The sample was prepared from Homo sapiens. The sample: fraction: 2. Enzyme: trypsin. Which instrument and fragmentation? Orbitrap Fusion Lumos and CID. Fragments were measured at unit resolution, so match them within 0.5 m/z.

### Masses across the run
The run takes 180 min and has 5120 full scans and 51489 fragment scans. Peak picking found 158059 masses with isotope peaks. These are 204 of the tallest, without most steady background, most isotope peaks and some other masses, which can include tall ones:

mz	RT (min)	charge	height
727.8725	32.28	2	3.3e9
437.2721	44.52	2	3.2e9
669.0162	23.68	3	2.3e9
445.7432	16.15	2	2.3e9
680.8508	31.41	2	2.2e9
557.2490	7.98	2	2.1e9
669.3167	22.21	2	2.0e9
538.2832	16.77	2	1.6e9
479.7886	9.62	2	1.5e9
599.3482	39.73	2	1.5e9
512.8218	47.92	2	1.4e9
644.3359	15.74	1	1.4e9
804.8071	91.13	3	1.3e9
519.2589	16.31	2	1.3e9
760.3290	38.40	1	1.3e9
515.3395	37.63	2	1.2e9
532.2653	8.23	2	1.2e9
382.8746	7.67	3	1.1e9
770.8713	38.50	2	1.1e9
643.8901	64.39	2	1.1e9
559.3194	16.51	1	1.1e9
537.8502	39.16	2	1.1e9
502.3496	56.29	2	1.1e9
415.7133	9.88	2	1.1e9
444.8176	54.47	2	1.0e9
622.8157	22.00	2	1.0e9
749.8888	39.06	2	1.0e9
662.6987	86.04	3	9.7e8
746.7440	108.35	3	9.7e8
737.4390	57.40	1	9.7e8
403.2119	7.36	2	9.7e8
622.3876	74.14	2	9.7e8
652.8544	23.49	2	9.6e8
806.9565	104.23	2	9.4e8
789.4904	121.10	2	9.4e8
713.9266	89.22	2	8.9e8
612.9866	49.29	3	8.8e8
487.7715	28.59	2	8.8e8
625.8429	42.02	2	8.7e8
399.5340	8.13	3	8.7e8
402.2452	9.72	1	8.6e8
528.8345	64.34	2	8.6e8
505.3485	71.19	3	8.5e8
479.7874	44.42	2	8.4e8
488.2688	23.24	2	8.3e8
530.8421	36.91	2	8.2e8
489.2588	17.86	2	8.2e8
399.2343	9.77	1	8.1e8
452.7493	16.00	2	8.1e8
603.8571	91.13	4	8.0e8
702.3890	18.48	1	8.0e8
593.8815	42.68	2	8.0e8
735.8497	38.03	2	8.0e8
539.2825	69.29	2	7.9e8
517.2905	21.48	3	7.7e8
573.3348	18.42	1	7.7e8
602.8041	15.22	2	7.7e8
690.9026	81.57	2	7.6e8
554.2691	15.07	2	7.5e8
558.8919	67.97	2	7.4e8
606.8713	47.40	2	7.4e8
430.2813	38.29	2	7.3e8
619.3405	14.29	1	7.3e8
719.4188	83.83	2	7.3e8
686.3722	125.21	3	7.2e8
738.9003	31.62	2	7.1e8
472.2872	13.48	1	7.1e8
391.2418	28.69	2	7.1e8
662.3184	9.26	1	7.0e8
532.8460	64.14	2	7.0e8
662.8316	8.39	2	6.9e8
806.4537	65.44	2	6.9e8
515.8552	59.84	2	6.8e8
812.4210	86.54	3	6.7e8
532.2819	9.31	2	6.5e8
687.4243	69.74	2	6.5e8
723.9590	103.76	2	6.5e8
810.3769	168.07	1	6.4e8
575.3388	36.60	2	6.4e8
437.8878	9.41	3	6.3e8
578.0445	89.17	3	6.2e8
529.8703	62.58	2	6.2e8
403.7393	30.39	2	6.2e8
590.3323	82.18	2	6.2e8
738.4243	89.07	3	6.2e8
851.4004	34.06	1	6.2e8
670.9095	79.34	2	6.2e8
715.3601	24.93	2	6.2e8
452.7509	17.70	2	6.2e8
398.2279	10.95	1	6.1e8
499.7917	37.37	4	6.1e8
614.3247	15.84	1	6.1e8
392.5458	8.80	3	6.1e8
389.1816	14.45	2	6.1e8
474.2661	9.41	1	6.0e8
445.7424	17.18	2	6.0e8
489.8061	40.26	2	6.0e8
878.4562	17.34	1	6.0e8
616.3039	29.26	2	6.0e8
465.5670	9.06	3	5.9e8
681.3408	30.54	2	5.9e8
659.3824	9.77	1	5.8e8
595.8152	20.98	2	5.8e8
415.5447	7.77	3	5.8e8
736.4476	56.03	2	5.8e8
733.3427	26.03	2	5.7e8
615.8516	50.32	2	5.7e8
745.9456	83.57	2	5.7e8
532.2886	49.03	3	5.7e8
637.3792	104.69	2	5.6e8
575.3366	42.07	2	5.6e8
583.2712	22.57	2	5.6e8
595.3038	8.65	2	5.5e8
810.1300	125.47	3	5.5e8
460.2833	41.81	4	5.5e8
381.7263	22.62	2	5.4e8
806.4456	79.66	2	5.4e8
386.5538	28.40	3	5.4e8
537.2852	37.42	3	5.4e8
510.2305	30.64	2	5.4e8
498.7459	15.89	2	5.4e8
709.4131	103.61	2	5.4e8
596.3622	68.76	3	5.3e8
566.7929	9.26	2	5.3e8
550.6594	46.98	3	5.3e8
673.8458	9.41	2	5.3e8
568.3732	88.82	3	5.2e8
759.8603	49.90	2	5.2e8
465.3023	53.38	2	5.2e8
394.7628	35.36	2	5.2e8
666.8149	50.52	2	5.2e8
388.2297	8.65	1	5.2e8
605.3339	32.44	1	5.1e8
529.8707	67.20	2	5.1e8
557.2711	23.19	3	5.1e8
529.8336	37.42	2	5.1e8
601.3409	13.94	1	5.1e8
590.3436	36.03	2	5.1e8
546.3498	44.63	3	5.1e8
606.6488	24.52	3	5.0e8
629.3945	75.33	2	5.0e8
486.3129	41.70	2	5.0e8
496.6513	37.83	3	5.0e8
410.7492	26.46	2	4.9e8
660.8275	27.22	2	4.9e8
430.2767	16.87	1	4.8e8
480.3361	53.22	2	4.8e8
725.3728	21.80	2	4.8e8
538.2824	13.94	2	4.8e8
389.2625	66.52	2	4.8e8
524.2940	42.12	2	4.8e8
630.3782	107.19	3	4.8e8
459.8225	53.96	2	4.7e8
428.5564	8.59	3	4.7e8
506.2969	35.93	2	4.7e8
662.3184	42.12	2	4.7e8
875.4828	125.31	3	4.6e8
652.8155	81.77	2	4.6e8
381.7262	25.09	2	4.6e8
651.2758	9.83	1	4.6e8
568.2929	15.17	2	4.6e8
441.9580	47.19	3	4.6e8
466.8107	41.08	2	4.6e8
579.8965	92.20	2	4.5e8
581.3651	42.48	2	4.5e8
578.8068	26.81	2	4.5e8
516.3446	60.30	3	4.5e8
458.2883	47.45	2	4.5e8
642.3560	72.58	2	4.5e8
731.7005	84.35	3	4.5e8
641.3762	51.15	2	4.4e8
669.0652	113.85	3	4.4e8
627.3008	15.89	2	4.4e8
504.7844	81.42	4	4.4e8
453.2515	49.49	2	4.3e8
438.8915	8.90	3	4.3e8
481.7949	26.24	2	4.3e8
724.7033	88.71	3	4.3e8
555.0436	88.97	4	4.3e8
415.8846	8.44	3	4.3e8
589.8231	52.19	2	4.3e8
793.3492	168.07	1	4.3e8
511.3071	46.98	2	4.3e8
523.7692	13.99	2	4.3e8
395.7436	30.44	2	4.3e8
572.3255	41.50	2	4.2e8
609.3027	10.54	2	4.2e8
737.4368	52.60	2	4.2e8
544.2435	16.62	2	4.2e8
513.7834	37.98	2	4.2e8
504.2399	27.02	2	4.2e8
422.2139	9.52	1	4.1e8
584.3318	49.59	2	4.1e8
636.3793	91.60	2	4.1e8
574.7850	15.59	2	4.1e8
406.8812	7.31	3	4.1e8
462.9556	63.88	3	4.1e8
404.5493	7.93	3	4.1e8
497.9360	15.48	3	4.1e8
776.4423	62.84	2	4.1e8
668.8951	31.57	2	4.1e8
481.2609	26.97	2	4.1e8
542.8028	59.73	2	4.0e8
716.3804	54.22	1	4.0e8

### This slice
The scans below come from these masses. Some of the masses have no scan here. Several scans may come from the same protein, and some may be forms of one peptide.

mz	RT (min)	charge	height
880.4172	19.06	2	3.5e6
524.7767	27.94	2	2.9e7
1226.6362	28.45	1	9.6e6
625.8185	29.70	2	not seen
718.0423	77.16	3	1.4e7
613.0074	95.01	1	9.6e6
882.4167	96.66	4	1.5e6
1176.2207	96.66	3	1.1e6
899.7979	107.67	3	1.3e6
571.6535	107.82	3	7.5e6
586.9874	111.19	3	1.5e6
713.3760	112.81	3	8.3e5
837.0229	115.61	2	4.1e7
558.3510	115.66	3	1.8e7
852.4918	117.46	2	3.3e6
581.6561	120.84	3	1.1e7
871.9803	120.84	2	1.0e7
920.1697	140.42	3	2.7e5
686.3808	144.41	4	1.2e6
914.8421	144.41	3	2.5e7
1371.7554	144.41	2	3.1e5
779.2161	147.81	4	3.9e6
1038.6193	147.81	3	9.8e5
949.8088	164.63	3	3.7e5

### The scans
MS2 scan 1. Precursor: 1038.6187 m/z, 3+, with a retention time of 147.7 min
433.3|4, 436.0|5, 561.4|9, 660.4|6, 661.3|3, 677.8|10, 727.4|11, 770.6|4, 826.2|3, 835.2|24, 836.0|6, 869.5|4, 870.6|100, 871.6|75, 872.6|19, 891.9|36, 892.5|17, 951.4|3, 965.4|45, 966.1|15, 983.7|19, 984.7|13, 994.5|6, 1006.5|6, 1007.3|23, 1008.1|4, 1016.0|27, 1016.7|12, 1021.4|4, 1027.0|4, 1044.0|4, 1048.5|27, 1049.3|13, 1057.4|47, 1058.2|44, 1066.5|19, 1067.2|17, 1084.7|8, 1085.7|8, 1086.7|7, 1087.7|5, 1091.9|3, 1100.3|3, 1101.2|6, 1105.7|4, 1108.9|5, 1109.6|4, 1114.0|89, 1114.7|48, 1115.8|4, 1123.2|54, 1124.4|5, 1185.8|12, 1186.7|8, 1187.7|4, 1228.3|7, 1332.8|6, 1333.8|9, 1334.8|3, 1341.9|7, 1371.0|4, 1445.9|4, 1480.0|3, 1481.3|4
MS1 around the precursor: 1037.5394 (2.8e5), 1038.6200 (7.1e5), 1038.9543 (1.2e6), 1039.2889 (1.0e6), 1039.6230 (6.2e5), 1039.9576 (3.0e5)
Peptide: [+229.1629]-QEIEK[+229.1629]PVAVSELFTTLPIVQGK[+229.1629] 99%
From: Ribonuclease P protein subunit p30 (RPP30, P78346)
Marked peaks:
* 433.3 = y2
* 561.4 = y3
* 660.4 = y4
* 870.6 = y6
* 436.0 = y6^2
* 983.7 = y7
* 1084.7 = y8
* 1185.8 = y9
* 1332.8 = y10
* 1445.9 = y11
* 966.1 = y16^2
* 677.8 = b8^2
* 727.4 = b9^2
* 770.6 = b10^2
* 835.2 = b11^2
* 891.9 = b12^2
* 965.4 = b13^2
* 1016.0 = b14^2
* 1066.5 = b15^2
* 1114.0 = b16-H2O^2
* 661.3 = y4 13C
* 984.7 = y7 13C
* 1186.7 = y9 13C

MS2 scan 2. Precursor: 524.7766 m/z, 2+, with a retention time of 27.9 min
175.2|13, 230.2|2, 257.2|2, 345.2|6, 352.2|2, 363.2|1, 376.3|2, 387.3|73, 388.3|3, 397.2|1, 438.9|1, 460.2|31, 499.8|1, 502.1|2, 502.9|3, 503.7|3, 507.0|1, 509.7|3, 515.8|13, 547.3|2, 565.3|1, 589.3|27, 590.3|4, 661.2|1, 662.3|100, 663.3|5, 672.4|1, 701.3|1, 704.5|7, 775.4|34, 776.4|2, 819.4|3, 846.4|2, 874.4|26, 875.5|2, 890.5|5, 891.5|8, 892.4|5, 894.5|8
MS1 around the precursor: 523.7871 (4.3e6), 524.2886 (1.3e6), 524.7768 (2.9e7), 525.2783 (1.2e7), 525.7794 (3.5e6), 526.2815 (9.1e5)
Peptide: [+229.1629]-DDSDLVR 99%
From: Sister chromatid cohesion protein PDS5 homolog B (PDS5B, Q9NTI5)
Marked peaks:
* 175.2 = y1
* 387.3 = y3
* 589.3 = y5
* 704.5 = y6
* 345.2 = b1
* 460.2 = b2
* 547.3 = b3
* 662.3 = b4
* 775.4 = b5
* 874.4 = b6
* 257.2 = y2-NH3
* 515.8 = p-H2O^2
* 388.3 = y3 13C
* 590.3 = y5 13C
* 663.3 = b4 13C
* 776.4 = b5 13C
* 875.5 = b6 13C

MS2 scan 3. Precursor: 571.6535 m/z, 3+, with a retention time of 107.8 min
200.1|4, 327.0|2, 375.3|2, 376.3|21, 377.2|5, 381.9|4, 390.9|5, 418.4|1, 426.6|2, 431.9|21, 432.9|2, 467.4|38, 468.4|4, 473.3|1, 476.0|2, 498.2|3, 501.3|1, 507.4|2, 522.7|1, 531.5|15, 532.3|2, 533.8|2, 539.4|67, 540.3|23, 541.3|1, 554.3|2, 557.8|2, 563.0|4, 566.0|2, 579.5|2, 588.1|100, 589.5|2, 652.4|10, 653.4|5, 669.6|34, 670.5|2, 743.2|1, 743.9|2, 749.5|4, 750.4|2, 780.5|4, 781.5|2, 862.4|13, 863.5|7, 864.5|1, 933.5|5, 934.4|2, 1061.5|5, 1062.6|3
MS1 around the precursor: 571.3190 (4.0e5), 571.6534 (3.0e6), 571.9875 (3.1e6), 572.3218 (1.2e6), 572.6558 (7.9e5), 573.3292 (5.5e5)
Peptide: [+229.1629]-EAMMGLAQLYK[+229.1629] 50%; [+229.1629]-EAMMGLAQIYK[+229.1629] 50%
From: Sister chromatid cohesion protein PDS5 homolog B (PDS5B, Q9NTI5) (or a close relative)
Marked peaks, assuming the first:
* 376.3 = y1
* 539.4 = y2
* 652.4 = y3
* 780.5 = y4
* 390.9 = y4^2
* 749.5 = b5
* 862.4 = b6
* 431.9 = b6^2
* 933.5 = b7
* 467.4 = b7^2
* 1061.5 = b8
* 531.5 = b8^2
* 588.1 = b9^2
* 669.6 = b10^2
* 377.2 = y1 13C
* 540.3 = y2 13C
* 653.4 = y3 13C
* 750.4 = b5 13C
* 863.5 = b6 13C
* 934.4 = b7 13C
* 1062.6 = b8 13C

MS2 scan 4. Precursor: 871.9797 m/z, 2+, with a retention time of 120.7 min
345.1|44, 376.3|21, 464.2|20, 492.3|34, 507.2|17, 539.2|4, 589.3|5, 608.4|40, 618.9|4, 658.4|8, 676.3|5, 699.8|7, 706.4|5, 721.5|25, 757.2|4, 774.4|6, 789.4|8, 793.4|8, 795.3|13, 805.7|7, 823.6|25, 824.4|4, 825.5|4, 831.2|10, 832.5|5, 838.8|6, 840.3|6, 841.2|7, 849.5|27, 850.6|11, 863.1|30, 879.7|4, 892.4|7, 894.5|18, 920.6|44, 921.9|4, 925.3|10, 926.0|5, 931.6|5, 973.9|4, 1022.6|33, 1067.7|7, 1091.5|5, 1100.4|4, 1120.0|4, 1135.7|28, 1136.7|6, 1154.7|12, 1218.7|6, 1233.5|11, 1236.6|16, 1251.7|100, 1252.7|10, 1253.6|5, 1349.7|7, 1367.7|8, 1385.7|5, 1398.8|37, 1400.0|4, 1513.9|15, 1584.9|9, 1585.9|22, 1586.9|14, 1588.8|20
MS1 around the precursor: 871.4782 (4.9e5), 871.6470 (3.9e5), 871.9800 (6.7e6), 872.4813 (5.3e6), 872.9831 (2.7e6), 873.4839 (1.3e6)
Peptide: [+229.1629]-DFPSFAQLTMK[+229.1629] 99%
From: Diphosphomevalonate decarboxylase (MVD, P53602)
Marked peaks:
* 376.3 = y1
* 507.2 = y2
* 608.4 = y3
* 721.5 = y4
* 849.5 = y5
* 920.6 = y6
* 1067.7 = y7
* 1154.7 = y8
* 1251.7 = y9
* 1398.8 = y10
* 699.8 = y10^2
* 345.1 = b1
* 492.3 = b2
* 589.3 = b3
* 676.3 = b4
* 823.6 = b5
* 894.5 = b6
* 1022.6 = b7
* 1135.7 = b8
* 1236.6 = b9
* 1367.7 = b10
* 658.4 = b4-H2O
* 1218.7 = b9-H2O
* 1349.7 = b10-H2O
* 464.2 = a2
* 863.1 = p-H2O^2
* 824.4 = b5 13C
* 850.6 = y5 13C
* 1252.7 = y9 13C

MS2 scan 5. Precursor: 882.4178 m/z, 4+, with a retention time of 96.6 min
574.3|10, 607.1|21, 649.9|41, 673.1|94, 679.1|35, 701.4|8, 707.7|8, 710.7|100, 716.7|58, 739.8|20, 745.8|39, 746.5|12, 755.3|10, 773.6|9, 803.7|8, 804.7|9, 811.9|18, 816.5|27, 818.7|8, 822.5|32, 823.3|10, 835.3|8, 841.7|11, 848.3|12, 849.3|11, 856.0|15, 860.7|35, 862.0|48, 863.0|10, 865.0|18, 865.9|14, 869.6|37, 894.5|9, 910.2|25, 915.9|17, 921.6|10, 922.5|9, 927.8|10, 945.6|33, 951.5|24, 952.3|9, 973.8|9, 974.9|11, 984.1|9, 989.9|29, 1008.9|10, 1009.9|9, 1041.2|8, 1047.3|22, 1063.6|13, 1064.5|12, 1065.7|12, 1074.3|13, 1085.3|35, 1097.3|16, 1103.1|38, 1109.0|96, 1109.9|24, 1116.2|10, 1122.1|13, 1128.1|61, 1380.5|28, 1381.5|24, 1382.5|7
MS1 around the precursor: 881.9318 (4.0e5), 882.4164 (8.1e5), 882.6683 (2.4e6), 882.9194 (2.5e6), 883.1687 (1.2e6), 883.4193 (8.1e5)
Peptide: [+229.1629]-DLFLEHAHNLADNVQSISTENTTADGDNAGQ 99%
From: CCAAT/enhancer-binding protein gamma (CEBPG, P53567)
Marked peaks:
* 848.3 = y9
* 1063.6 = y11
* 1380.5 = y14
* 803.7 = b12^2
* 860.7 = b13^2
* 910.2 = b14^2
* 649.9 = b15^3
* 679.1 = b16^3
* 1074.3 = b17^2
* 716.7 = b17^3
* 822.5 = b20^3
* 745.8 = b11^2 or b18^3
* 1381.5 = y14 13C

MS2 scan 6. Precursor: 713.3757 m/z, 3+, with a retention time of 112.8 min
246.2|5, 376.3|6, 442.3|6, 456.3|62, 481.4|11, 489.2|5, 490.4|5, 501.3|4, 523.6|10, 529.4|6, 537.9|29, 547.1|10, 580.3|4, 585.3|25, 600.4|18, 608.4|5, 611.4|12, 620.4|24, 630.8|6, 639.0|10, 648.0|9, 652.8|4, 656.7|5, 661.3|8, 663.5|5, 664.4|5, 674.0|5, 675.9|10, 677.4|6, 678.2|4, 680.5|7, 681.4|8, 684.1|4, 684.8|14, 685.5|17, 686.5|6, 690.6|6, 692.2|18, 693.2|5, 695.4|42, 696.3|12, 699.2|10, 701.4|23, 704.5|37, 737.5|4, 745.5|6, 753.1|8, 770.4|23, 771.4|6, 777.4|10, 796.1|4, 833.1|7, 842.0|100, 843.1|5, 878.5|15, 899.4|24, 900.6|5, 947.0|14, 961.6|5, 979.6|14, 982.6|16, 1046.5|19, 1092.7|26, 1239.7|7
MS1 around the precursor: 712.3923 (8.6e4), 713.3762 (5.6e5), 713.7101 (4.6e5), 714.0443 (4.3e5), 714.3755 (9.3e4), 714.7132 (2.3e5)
Peptide: [+229.1629]-LVSWYTLM[+15.9949]EGQEPIAR 99%
From: Isoform 2 of Ubiquitin carboxyl-terminal hydrolase 15 (USP15, Q9Y4E8-2) (or a close relative)
Marked peaks:
* 246.2 = y2
* 456.3 = y4
* 585.3 = y5
* 770.4 = y7
* 899.4 = y8
* 1046.5 = y9
* 523.6 = y9^2
* 580.3 = y10^2
* 630.8 = y11^2
* 442.3 = b2
* 529.4 = b3
* 878.5 = b5
* 979.6 = b6
* 1092.7 = b7
* 547.1 = b7^2
* 1239.7 = b8
* 620.4 = b8^2
* 684.8 = b9^2
* 777.4 = b11^2
* 842.0 = b12^2
* 947.0 = b14^2
* 982.6 = b15^2
* 695.4 = y6-H2O
* 961.6 = b6-H2O
* 611.4 = b8-H2O^2
* 675.9 = b9-H2O^2
* 704.5 = b10-H2O^2
* 833.1 = b12-H2O^2
* 501.3 = a3
* 696.3 = y6-H2O 13C
* 771.4 = y7 13C
* 900.6 = y8 13C

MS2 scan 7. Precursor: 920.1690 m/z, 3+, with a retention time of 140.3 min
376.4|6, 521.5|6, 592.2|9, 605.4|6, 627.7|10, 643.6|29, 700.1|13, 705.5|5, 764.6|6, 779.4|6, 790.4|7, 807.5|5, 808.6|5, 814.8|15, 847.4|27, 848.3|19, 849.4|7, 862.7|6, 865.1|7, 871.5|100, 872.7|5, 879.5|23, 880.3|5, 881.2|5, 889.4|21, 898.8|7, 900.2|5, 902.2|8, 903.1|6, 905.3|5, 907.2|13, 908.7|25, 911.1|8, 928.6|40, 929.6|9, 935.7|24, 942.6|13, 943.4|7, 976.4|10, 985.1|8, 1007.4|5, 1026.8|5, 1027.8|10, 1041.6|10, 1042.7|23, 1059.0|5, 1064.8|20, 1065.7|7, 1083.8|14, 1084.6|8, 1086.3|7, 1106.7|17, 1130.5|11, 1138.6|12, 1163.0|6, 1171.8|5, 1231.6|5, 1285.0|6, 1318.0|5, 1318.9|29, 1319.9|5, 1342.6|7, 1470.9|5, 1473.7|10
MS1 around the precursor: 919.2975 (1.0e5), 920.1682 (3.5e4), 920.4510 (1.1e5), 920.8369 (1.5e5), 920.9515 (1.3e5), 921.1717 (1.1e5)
Peptide: [+42.0106]-M[+15.9949]DELQDVQLTEIK[+229.1629]PLLNDK[+229.1629] 99%
From: Protein NDRG3 (NDRG3, Q9UGV2)
Marked peaks:
* 376.4 = y1
* 605.4 = y3
* 928.6 = y6
* 643.6 = y7^2
* 700.1 = y8^2
* 764.6 = y9^2
* 871.5 = y11^2
* 935.7 = y12^2
* 985.1 = y13^2
* 1042.7 = y14^2
* 1106.7 = y15^2
* 790.4 = b6
* 889.4 = b7
* 1130.5 = b9
* 1231.6 = b10
* 1473.7 = b12
* 976.4 = y13-H2O^2
* 1342.6 = b11-H2O
* 907.2 = b13-H2O^2
* 929.6 = y6 13C

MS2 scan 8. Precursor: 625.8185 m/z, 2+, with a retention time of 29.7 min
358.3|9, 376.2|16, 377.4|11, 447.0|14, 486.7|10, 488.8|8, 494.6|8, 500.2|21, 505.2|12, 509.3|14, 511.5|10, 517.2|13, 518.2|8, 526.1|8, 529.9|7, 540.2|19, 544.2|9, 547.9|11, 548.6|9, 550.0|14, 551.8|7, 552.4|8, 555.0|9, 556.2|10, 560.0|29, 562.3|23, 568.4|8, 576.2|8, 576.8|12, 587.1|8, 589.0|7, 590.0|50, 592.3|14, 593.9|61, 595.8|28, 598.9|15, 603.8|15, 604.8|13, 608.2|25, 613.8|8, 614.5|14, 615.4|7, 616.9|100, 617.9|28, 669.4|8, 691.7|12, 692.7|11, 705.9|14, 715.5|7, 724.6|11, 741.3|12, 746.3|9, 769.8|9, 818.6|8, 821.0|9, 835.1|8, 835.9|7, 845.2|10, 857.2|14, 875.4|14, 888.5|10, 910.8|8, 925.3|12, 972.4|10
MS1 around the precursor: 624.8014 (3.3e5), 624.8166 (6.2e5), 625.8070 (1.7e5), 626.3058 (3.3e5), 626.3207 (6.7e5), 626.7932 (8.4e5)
Peptide: no reliable match

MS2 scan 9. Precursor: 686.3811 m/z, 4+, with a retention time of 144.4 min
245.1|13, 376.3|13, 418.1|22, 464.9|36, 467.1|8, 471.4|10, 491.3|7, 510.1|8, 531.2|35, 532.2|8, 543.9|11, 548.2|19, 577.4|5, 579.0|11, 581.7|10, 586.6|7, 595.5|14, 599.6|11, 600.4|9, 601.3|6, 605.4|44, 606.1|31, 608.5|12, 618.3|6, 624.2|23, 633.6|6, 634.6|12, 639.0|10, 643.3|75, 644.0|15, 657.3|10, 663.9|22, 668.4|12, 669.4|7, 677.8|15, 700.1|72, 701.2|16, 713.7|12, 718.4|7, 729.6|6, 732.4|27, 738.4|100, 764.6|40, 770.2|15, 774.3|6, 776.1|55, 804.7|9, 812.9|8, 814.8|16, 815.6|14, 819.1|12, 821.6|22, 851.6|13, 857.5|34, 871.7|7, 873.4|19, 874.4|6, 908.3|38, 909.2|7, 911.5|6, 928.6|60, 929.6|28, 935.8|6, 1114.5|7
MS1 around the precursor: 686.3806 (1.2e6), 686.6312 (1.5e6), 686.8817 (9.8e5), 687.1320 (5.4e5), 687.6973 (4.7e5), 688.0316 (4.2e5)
Against scan 7, this peptide measures about 15.99 Da lighter. Shared peaks include scan 7's y1, y3, y6, y8^2, y9^2, y11^2 and y12^2. Shifted by that mass: that scan's b6 to 774.3, b7 to 873.4, b9 to 1114.5.
Peptide: [+42.0106]-MDELQDVQLTEIK[+229.1629]PLLNDK[+229.1629] 99%
From: Protein NDRG3 (NDRG3, Q9UGV2)
Marked peaks:
* 376.3 = y1
* 491.3 = y2
* 605.4 = y3
* 718.4 = y4
* 928.6 = y6
* 464.9 = y6^2
* 700.1 = y8^2
* 764.6 = y9^2
* 510.1 = y9^3
* 543.9 = y10^3
* 871.7 = y11^2
* 581.7 = y11^3
* 935.8 = y12^2
* 624.2 = y12^3
* 657.3 = y13^3
* 738.4 = y15^3
* 776.1 = y16^3
* 819.1 = y17^3
* 857.5 = y18^3
* 418.1 = b3
* 531.2 = b4
* 774.3 = b6
* 873.4 = b7
* 1114.5 = b9
* 608.5 = b10^2
* 729.6 = b12^2
* 908.3 = b13^2
* 911.5 = y6-NH3
* 663.9 = b11-H2O^2
* 532.2 = b4 13C
* 874.4 = b7 13C
* 929.6 = y6 13C

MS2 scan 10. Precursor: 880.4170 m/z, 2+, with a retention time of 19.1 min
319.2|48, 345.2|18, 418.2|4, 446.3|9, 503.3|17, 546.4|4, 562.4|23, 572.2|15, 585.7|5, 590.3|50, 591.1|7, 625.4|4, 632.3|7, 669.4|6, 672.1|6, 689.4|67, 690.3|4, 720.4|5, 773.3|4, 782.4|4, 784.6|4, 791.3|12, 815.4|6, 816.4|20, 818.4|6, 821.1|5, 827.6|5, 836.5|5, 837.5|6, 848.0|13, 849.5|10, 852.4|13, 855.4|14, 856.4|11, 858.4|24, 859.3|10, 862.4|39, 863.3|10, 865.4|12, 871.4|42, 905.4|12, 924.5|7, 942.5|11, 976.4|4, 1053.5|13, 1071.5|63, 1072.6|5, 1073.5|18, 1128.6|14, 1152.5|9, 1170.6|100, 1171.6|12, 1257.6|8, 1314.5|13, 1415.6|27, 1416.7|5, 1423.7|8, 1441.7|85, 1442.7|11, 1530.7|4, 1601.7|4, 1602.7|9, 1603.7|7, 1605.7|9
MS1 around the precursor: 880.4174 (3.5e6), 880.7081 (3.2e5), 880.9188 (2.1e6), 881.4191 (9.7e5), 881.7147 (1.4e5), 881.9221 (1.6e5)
Peptide: [+229.1629]-DTGSPPASEGPTDGSR 99%
From: KICSTOR complex protein ITFG2 (ITFG2, Q969R8)
Marked peaks:
* 319.2 = y3
* 632.3 = y6
* 689.4 = y7
* 818.4 = y8
* 905.4 = y9
* 976.4 = y10
* 1073.5 = y11
* 1170.6 = y12
* 585.7 = y12^2
* 1257.6 = y13
* 1314.5 = y14
* 1415.6 = y15
* 345.2 = b1
* 446.3 = b2
* 503.3 = b3
* 590.3 = b4
* 784.6 = b6
* 855.4 = b7
* 942.5 = b8
* 1071.5 = b9
* 1128.6 = b10
* 1441.7 = b13
* 1152.5 = y12-H2O
* 572.2 = b4-H2O
* 669.4 = b5-H2O
* 837.5 = b7-H2O
* 924.5 = b8-H2O
* 1053.5 = b9-H2O
* 1423.7 = b13-H2O
* 418.2 = a2
* 562.4 = a4
* 827.6 = a7
* 871.4 = p-H2O^2
* 690.3 = y7 13C
* 1072.6 = b9 13C
* 1171.6 = y12 13C
* 1416.7 = y15 13C
* 1442.7 = b13 13C

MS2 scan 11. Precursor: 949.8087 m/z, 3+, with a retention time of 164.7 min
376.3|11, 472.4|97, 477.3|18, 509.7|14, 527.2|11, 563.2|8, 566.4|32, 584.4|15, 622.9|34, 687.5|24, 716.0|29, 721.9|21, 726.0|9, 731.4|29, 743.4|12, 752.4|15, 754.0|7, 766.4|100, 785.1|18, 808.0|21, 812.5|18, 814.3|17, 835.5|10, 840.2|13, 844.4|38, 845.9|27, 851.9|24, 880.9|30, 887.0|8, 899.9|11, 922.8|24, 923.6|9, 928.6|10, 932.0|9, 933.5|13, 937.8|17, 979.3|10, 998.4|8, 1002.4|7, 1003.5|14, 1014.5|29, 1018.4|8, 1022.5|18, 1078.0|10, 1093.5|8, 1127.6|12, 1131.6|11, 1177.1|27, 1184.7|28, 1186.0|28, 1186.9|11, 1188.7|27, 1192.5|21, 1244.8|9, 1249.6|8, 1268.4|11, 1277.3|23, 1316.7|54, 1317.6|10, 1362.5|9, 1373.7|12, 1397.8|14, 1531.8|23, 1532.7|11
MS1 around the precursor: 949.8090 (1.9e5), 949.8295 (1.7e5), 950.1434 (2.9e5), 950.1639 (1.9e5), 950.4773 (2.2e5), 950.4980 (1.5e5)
Peptide: [+229.1629]-MGVEAVMALLEGTPDTPAC[+57.0215]VVSLSGN 90%
From: ATP-dependent 6-phosphofructokinase, muscle type (PFKM, P08237)
Marked peaks:
* 477.3 = y5
* 835.5 = y8
* 1003.5 = y10
* 1316.7 = y13
* 1018.4 = b8
* 1131.6 = b9
* 566.4 = b9^2
* 1244.8 = b10
* 622.9 = b10^2
* 1373.7 = b11
* 1531.8 = b13
* 766.4 = b13^2
* 922.8 = b16^2
* 1186.0 = b21^2
* 1078.0 = b19-H2O^2
* 1127.6 = b20-H2O^2
* 1177.1 = b21-H2O^2
* 1277.3 = b23-H2O^2
* 1317.6 = y13 13C
* 1532.7 = b13 13C

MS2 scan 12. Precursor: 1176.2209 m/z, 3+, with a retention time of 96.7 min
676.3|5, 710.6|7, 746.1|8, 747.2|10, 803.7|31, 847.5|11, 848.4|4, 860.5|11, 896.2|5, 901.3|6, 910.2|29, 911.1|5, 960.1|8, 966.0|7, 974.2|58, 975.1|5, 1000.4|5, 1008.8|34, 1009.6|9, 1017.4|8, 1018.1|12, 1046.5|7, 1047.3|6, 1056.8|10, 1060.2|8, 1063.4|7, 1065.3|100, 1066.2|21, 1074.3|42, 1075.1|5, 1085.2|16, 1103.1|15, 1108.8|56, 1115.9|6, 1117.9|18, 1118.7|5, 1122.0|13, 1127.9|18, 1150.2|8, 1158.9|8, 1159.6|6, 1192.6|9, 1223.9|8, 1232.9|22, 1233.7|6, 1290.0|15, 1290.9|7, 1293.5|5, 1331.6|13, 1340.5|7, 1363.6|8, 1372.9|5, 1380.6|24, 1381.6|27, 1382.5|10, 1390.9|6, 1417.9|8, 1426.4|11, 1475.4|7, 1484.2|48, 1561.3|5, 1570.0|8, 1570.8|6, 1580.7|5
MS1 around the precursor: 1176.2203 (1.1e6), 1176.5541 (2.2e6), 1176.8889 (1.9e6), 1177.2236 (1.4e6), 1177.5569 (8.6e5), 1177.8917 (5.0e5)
Same neutral mass as scan 5, in a different charge state and at about the same time. Recurring here: scan 5's b12^2, b14^2, b17^2, y11 and y14.
Peptide: [+229.1629]-DLFLEHAHNLADNVQSISTENTTADGDNAGQ 99%
From: CCAAT/enhancer-binding protein gamma (CEBPG, P53567)
Marked peaks:
* 676.3 = y7
* 747.2 = y8
* 1063.4 = y11
* 1293.5 = y13
* 1380.6 = y14
* 1580.7 = y16
* 847.5 = b5
* 746.1 = b11^2
* 803.7 = b12^2
* 910.2 = b14^2
* 974.2 = b15^2
* 1017.4 = b16^2
* 1074.3 = b17^2
* 1117.9 = b18^2
* 1232.9 = b20^2
* 1290.0 = b21^2
* 1390.9 = b23^2
* 1426.4 = b24^2
* 1484.2 = b25^2
* 1570.0 = b27^2
* 1085.2 = b28^3
* 1127.9 = b30^3
* 1363.6 = y14-NH3
* 1065.3 = b17-H2O^2
* 1223.9 = b20-H2O^2
* 1381.6 = b23-H2O^2
* 860.5 = b13^2 or b21^3
* 1008.8 = b26^3 or b16-H2O^2
* 1108.8 = b29^3 or b18-H2O^2
* 1192.6 = y12 or b8

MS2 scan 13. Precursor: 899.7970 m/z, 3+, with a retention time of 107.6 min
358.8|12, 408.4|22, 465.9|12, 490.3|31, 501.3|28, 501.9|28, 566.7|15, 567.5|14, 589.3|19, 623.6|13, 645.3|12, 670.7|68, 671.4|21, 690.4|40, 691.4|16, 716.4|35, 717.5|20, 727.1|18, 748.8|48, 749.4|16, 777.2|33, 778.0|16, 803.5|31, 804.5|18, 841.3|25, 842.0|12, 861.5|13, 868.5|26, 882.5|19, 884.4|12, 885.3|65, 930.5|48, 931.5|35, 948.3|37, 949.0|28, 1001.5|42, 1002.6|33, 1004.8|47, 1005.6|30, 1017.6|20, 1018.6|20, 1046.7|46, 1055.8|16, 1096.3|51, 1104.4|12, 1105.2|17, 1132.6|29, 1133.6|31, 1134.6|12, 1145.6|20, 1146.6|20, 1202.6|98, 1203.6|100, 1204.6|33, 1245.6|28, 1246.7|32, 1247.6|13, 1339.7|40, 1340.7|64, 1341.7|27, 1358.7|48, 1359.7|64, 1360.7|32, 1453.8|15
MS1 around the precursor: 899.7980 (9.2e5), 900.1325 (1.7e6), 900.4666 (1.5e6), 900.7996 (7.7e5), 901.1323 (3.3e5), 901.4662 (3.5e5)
Peptide: [+229.1629]-GTAEGAVDAMLLHGQDVITVSNGGR 99%
From: ER membrane protein complex subunit 1 (EMC1, Q8N766)
Marked peaks:
* 490.3 = y5
* 589.3 = y6
* 690.4 = y7
* 803.5 = y8
* 1017.6 = y10
* 1145.6 = y11
* 1202.6 = y12
* 1339.7 = y13
* 670.7 = y13^2
* 727.1 = y14^2
* 884.4 = y17^2
* 1055.8 = y21^2
* 645.3 = b5
* 716.4 = b6
* 358.8 = b6^2
* 408.4 = b7^2
* 930.5 = b8
* 465.9 = b8^2
* 1001.5 = b9
* 1132.6 = b10
* 1245.6 = b11
* 1358.7 = b12
* 748.8 = b13^2
* 777.2 = b14^2
* 841.3 = b15^2
* 948.3 = b17^2
* 1004.8 = b18^2
* 691.4 = y7 13C
* 717.5 = b6 13C
* 804.5 = y8 13C
* 931.5 = b8 13C
* 1002.6 = b9 13C

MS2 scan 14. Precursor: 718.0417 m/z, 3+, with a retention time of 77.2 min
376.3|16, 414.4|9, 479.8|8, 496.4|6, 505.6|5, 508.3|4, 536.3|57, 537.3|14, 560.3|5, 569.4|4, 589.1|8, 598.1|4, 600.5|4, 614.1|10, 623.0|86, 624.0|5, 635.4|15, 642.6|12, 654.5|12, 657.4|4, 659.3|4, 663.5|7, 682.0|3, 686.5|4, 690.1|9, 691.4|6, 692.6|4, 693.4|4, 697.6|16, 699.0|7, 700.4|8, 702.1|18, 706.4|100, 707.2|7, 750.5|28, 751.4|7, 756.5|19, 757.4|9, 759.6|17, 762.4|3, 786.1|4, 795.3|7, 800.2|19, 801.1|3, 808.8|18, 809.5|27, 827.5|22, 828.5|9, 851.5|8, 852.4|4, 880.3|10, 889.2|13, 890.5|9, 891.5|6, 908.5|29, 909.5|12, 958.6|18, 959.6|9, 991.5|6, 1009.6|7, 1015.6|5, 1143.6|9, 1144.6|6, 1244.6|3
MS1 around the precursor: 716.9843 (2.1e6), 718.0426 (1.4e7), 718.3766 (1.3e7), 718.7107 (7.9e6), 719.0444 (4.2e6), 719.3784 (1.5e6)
Peptide: [+229.1629]-AADIGVAMGQTGTDVC[+57.0215]K[+229.1629] 99%
From: Calcium-transporting ATPase type 2C member 1 (ATP2C1, P98194)
Marked peaks:
* 376.3 = y1
* 536.3 = y2
* 635.4 = y3
* 851.5 = y5
* 908.5 = y6
* 1009.6 = y7
* 569.4 = y8^2
* 663.5 = y10^2
* 699.0 = y11^2
* 600.5 = b4
* 657.4 = b5
* 756.5 = b6
* 827.5 = b7
* 414.4 = b7^2
* 958.6 = b8
* 479.8 = b8^2
* 1015.6 = b9
* 508.3 = b9^2
* 1143.6 = b10
* 1244.6 = b11
* 623.0 = b11^2
* 702.1 = b13^2
* 759.6 = b14^2
* 808.8 = b15^2
* 889.2 = b16^2
* 890.5 = y6-H2O
* 991.5 = y7-H2O
* 654.5 = y10-H2O^2
* 614.1 = b11-H2O^2
* 642.6 = b12-H2O^2
* 800.2 = b15-H2O^2
* 750.5 = y4 or b14-H2O^2
* 537.3 = y2 13C
* 757.4 = b6 13C
* 828.5 = b7 13C
* 852.4 = y5 13C
* 891.5 = y6-H2O 13C
* 909.5 = y6 13C
* 959.6 = b8 13C
* 1144.6 = b10 13C

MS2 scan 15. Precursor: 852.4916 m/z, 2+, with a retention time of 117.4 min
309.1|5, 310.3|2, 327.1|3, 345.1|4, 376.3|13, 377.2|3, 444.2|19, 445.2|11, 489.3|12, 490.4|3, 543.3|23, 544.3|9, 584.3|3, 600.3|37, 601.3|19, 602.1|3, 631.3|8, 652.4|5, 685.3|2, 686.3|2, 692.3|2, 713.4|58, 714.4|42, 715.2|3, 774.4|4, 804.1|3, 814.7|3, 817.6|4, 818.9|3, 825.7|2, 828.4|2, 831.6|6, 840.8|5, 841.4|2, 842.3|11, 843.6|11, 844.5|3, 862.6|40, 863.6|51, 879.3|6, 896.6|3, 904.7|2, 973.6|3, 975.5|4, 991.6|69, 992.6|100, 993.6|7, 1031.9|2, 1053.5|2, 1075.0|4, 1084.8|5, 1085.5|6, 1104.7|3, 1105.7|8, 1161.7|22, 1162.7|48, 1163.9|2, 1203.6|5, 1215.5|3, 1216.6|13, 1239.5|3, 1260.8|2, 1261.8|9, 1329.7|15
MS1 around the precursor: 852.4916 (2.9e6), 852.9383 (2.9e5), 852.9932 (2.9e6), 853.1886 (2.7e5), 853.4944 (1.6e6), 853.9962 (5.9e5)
Peptide: [+42.0106]-SSQVVGIEPLYIK[+229.1629] 98%
From: Steroid hormone receptor ERR1 (ESRRA, P11474)
Marked peaks:
* 376.3 = y1
* 489.3 = y2
* 652.4 = y3
* 862.6 = y5
* 991.6 = y6
* 1104.7 = y7
* 1161.7 = y8
* 1260.8 = y9
* 345.1 = b3
* 444.2 = b4
* 543.3 = b5
* 600.3 = b6
* 713.4 = b7
* 842.3 = b8
* 973.6 = y6-H2O
* 327.1 = b3-H2O
* 685.3 = a7
* 377.2 = y1 13C
* 490.4 = y2 13C
* 544.3 = b5 13C
* 601.3 = b6 13C

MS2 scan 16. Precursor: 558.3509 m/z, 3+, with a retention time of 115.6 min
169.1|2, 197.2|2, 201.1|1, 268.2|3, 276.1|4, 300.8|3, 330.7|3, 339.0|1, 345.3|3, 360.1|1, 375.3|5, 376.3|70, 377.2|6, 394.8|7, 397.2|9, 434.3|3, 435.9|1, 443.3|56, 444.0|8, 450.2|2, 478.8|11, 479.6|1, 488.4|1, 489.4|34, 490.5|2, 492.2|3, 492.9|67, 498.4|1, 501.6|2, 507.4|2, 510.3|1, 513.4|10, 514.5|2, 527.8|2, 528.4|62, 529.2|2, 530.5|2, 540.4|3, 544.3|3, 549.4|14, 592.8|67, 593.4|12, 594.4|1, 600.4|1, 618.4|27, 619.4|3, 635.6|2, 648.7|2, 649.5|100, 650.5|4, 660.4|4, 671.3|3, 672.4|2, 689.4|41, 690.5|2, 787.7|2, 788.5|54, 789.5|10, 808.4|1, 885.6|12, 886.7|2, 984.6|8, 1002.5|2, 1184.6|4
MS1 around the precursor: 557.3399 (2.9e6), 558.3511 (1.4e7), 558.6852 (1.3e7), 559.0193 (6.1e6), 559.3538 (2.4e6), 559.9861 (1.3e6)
Peptide: [+229.1629]-ALVFQPVAELK[+229.1629] 99%
From: ATP-dependent 6-phosphofructokinase, muscle type (PFKM, P08237)
Marked peaks:
* 376.3 = y1
* 489.4 = y2
* 618.4 = y3
* 689.4 = y4
* 345.3 = y4^2
* 513.4 = b3
* 660.4 = b4
* 984.6 = b7
* 492.9 = b7^2
* 528.4 = b8^2
* 1184.6 = b9
* 592.8 = b9^2
* 649.5 = b10^2
* 397.2 = b2-NH3
* 443.3 = y6^2 or b6^2
* 788.5 = y5 or b5
* 885.6 = y6 or b6
* 377.2 = y1 13C
* 490.5 = y2 13C
* 514.5 = b3 13C
* 619.4 = y3 13C
* 690.5 = y4 13C

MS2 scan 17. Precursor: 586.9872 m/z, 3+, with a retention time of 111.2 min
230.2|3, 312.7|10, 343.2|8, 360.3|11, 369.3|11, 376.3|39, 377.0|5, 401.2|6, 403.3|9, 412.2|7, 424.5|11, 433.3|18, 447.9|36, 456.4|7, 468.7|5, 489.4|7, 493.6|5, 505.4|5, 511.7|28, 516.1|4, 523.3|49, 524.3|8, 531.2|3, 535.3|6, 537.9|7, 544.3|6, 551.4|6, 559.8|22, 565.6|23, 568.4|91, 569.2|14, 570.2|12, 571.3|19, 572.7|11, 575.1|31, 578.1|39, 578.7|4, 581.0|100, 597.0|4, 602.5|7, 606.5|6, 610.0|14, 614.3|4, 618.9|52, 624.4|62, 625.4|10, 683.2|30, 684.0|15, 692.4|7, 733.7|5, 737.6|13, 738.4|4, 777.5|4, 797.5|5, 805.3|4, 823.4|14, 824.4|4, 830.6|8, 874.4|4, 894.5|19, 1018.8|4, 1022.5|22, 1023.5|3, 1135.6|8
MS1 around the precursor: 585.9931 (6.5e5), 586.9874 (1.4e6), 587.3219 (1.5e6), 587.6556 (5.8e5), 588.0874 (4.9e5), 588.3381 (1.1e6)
Relative to scan 4, this peptide measures about 15.99 Da heavier. Shared peaks include that scan's b5, b6, b7, b8 and y1. Moved by the same mass: that scan's y2 to 523.3, y3 to 624.4, y4 to 737.6.
Peptide: [+229.1629]-DFPSFAQLTM[+15.9949]K[+229.1629] 99%
From: Diphosphomevalonate decarboxylase (MVD, P53602)
Marked peaks:
* 376.3 = y1
* 523.3 = y2
* 624.4 = y3
* 312.7 = y3^2
* 737.6 = y4
* 369.3 = y4^2
* 433.3 = y5^2
* 468.7 = y6^2
* 823.4 = b5
* 412.2 = b5^2
* 894.5 = b6
* 447.9 = b6^2
* 1022.5 = b7
* 511.7 = b7^2
* 1135.6 = b8
* 568.4 = b8^2
* 618.9 = b9^2
* 692.4 = b10^2
* 424.5 = y5-H2O^2
* 571.3 = b3-H2O
* 403.3 = b5-H2O^2
* 610.0 = b9-H2O^2
* 559.8 = b8-H2O^2 or b8-NH3^2
* 581.0 = p-H2O^3
* 524.3 = y2 13C
* 625.4 = y3 13C
* 738.4 = y4 13C
* 824.4 = b5 13C
* 1023.5 = b7 13C

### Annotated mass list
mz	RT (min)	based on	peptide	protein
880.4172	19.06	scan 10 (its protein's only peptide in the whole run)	[+229.1629]-DTGSPPASEGPTDGSR	ITFG2 (rests on one peptide)
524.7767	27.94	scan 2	[+229.1629]-DDSDLVR	PDS5B
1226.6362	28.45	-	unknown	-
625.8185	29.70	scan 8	unknown	-
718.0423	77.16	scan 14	[+229.1629]-AADIGVAMGQTGTDVC[+57.0215]K[+229.1629]	ATP2C1
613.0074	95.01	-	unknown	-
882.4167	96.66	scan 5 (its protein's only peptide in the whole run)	[+229.1629]-DLFLEHAHNLADNVQSISTENTTADGDNAGQ	CEBPG (rests on one peptide)
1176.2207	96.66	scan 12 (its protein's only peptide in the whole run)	[+229.1629]-DLFLEHAHNLADNVQSISTENTTADGDNAGQ	CEBPG (rests on one peptide)
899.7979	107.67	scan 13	[+229.1629]-GTAEGAVDAMLLHGQDVITVSNGGR	EMC1
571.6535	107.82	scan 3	[+229.1629]-EAMMGLAQLYK[+229.1629] (I or L uncertain)	PDS5B (or a close relative)
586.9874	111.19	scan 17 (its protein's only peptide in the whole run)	[+229.1629]-DFPSFAQLTM[+15.9949]K[+229.1629]	MVD (rests on one peptide)
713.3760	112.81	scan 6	[+229.1629]-LVSWYTLM[+15.9949]EGQEPIAR	USP15 (or a close relative)
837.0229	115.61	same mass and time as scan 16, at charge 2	[+229.1629]-ALVFQPVAELK[+229.1629]	PFKM
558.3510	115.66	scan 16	[+229.1629]-ALVFQPVAELK[+229.1629]	PFKM
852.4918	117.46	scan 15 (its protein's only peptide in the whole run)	[+42.0106]-SSQVVGIEPLYIK[+229.1629]	ESRRA (rests on one peptide)
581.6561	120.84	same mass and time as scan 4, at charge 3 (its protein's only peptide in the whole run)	[+229.1629]-DFPSFAQLTMK[+229.1629]	MVD (rests on one peptide)
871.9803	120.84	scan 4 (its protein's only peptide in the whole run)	[+229.1629]-DFPSFAQLTMK[+229.1629]	MVD (rests on one peptide)
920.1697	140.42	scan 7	[+42.0106]-M[+15.9949]DELQDVQLTEIK[+229.1629]PLLNDK[+229.1629]	NDRG3
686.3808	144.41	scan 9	[+42.0106]-MDELQDVQLTEIK[+229.1629]PLLNDK[+229.1629]	NDRG3
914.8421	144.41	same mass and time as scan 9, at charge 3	[+42.0106]-MDELQDVQLTEIK[+229.1629]PLLNDK[+229.1629]	NDRG3
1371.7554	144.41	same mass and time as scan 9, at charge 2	[+42.0106]-MDELQDVQLTEIK[+229.1629]PLLNDK[+229.1629]	NDRG3
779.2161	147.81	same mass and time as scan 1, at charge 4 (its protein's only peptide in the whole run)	[+229.1629]-QEIEK[+229.1629]PVAVSELFTTLPIVQGK[+229.1629]	RPP30 (rests on one peptide)
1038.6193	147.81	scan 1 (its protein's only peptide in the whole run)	[+229.1629]-QEIEK[+229.1629]PVAVSELFTTLPIVQGK[+229.1629]	RPP30 (rests on one peptide)
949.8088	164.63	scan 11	[+229.1629]-MGVEAVMALLEGTPDTPAC[+57.0215]VVSLSGN	PFKM

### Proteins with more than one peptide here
- Scans 2 and 3: 2 peptides of Sister chromatid cohesion protein PDS5 homolog B (PDS5B, Q9NTI5). These scans cover residues 407-417 and 1202-1208 of its 1447 residues. 1 of the peptides could also come from a close relative.
- Scans 11 and 16: 2 peptides of ATP-dependent 6-phosphofructokinase, muscle type (PFKM, P08237). These scans cover residues 316-341 and 717-727 of its 780 residues.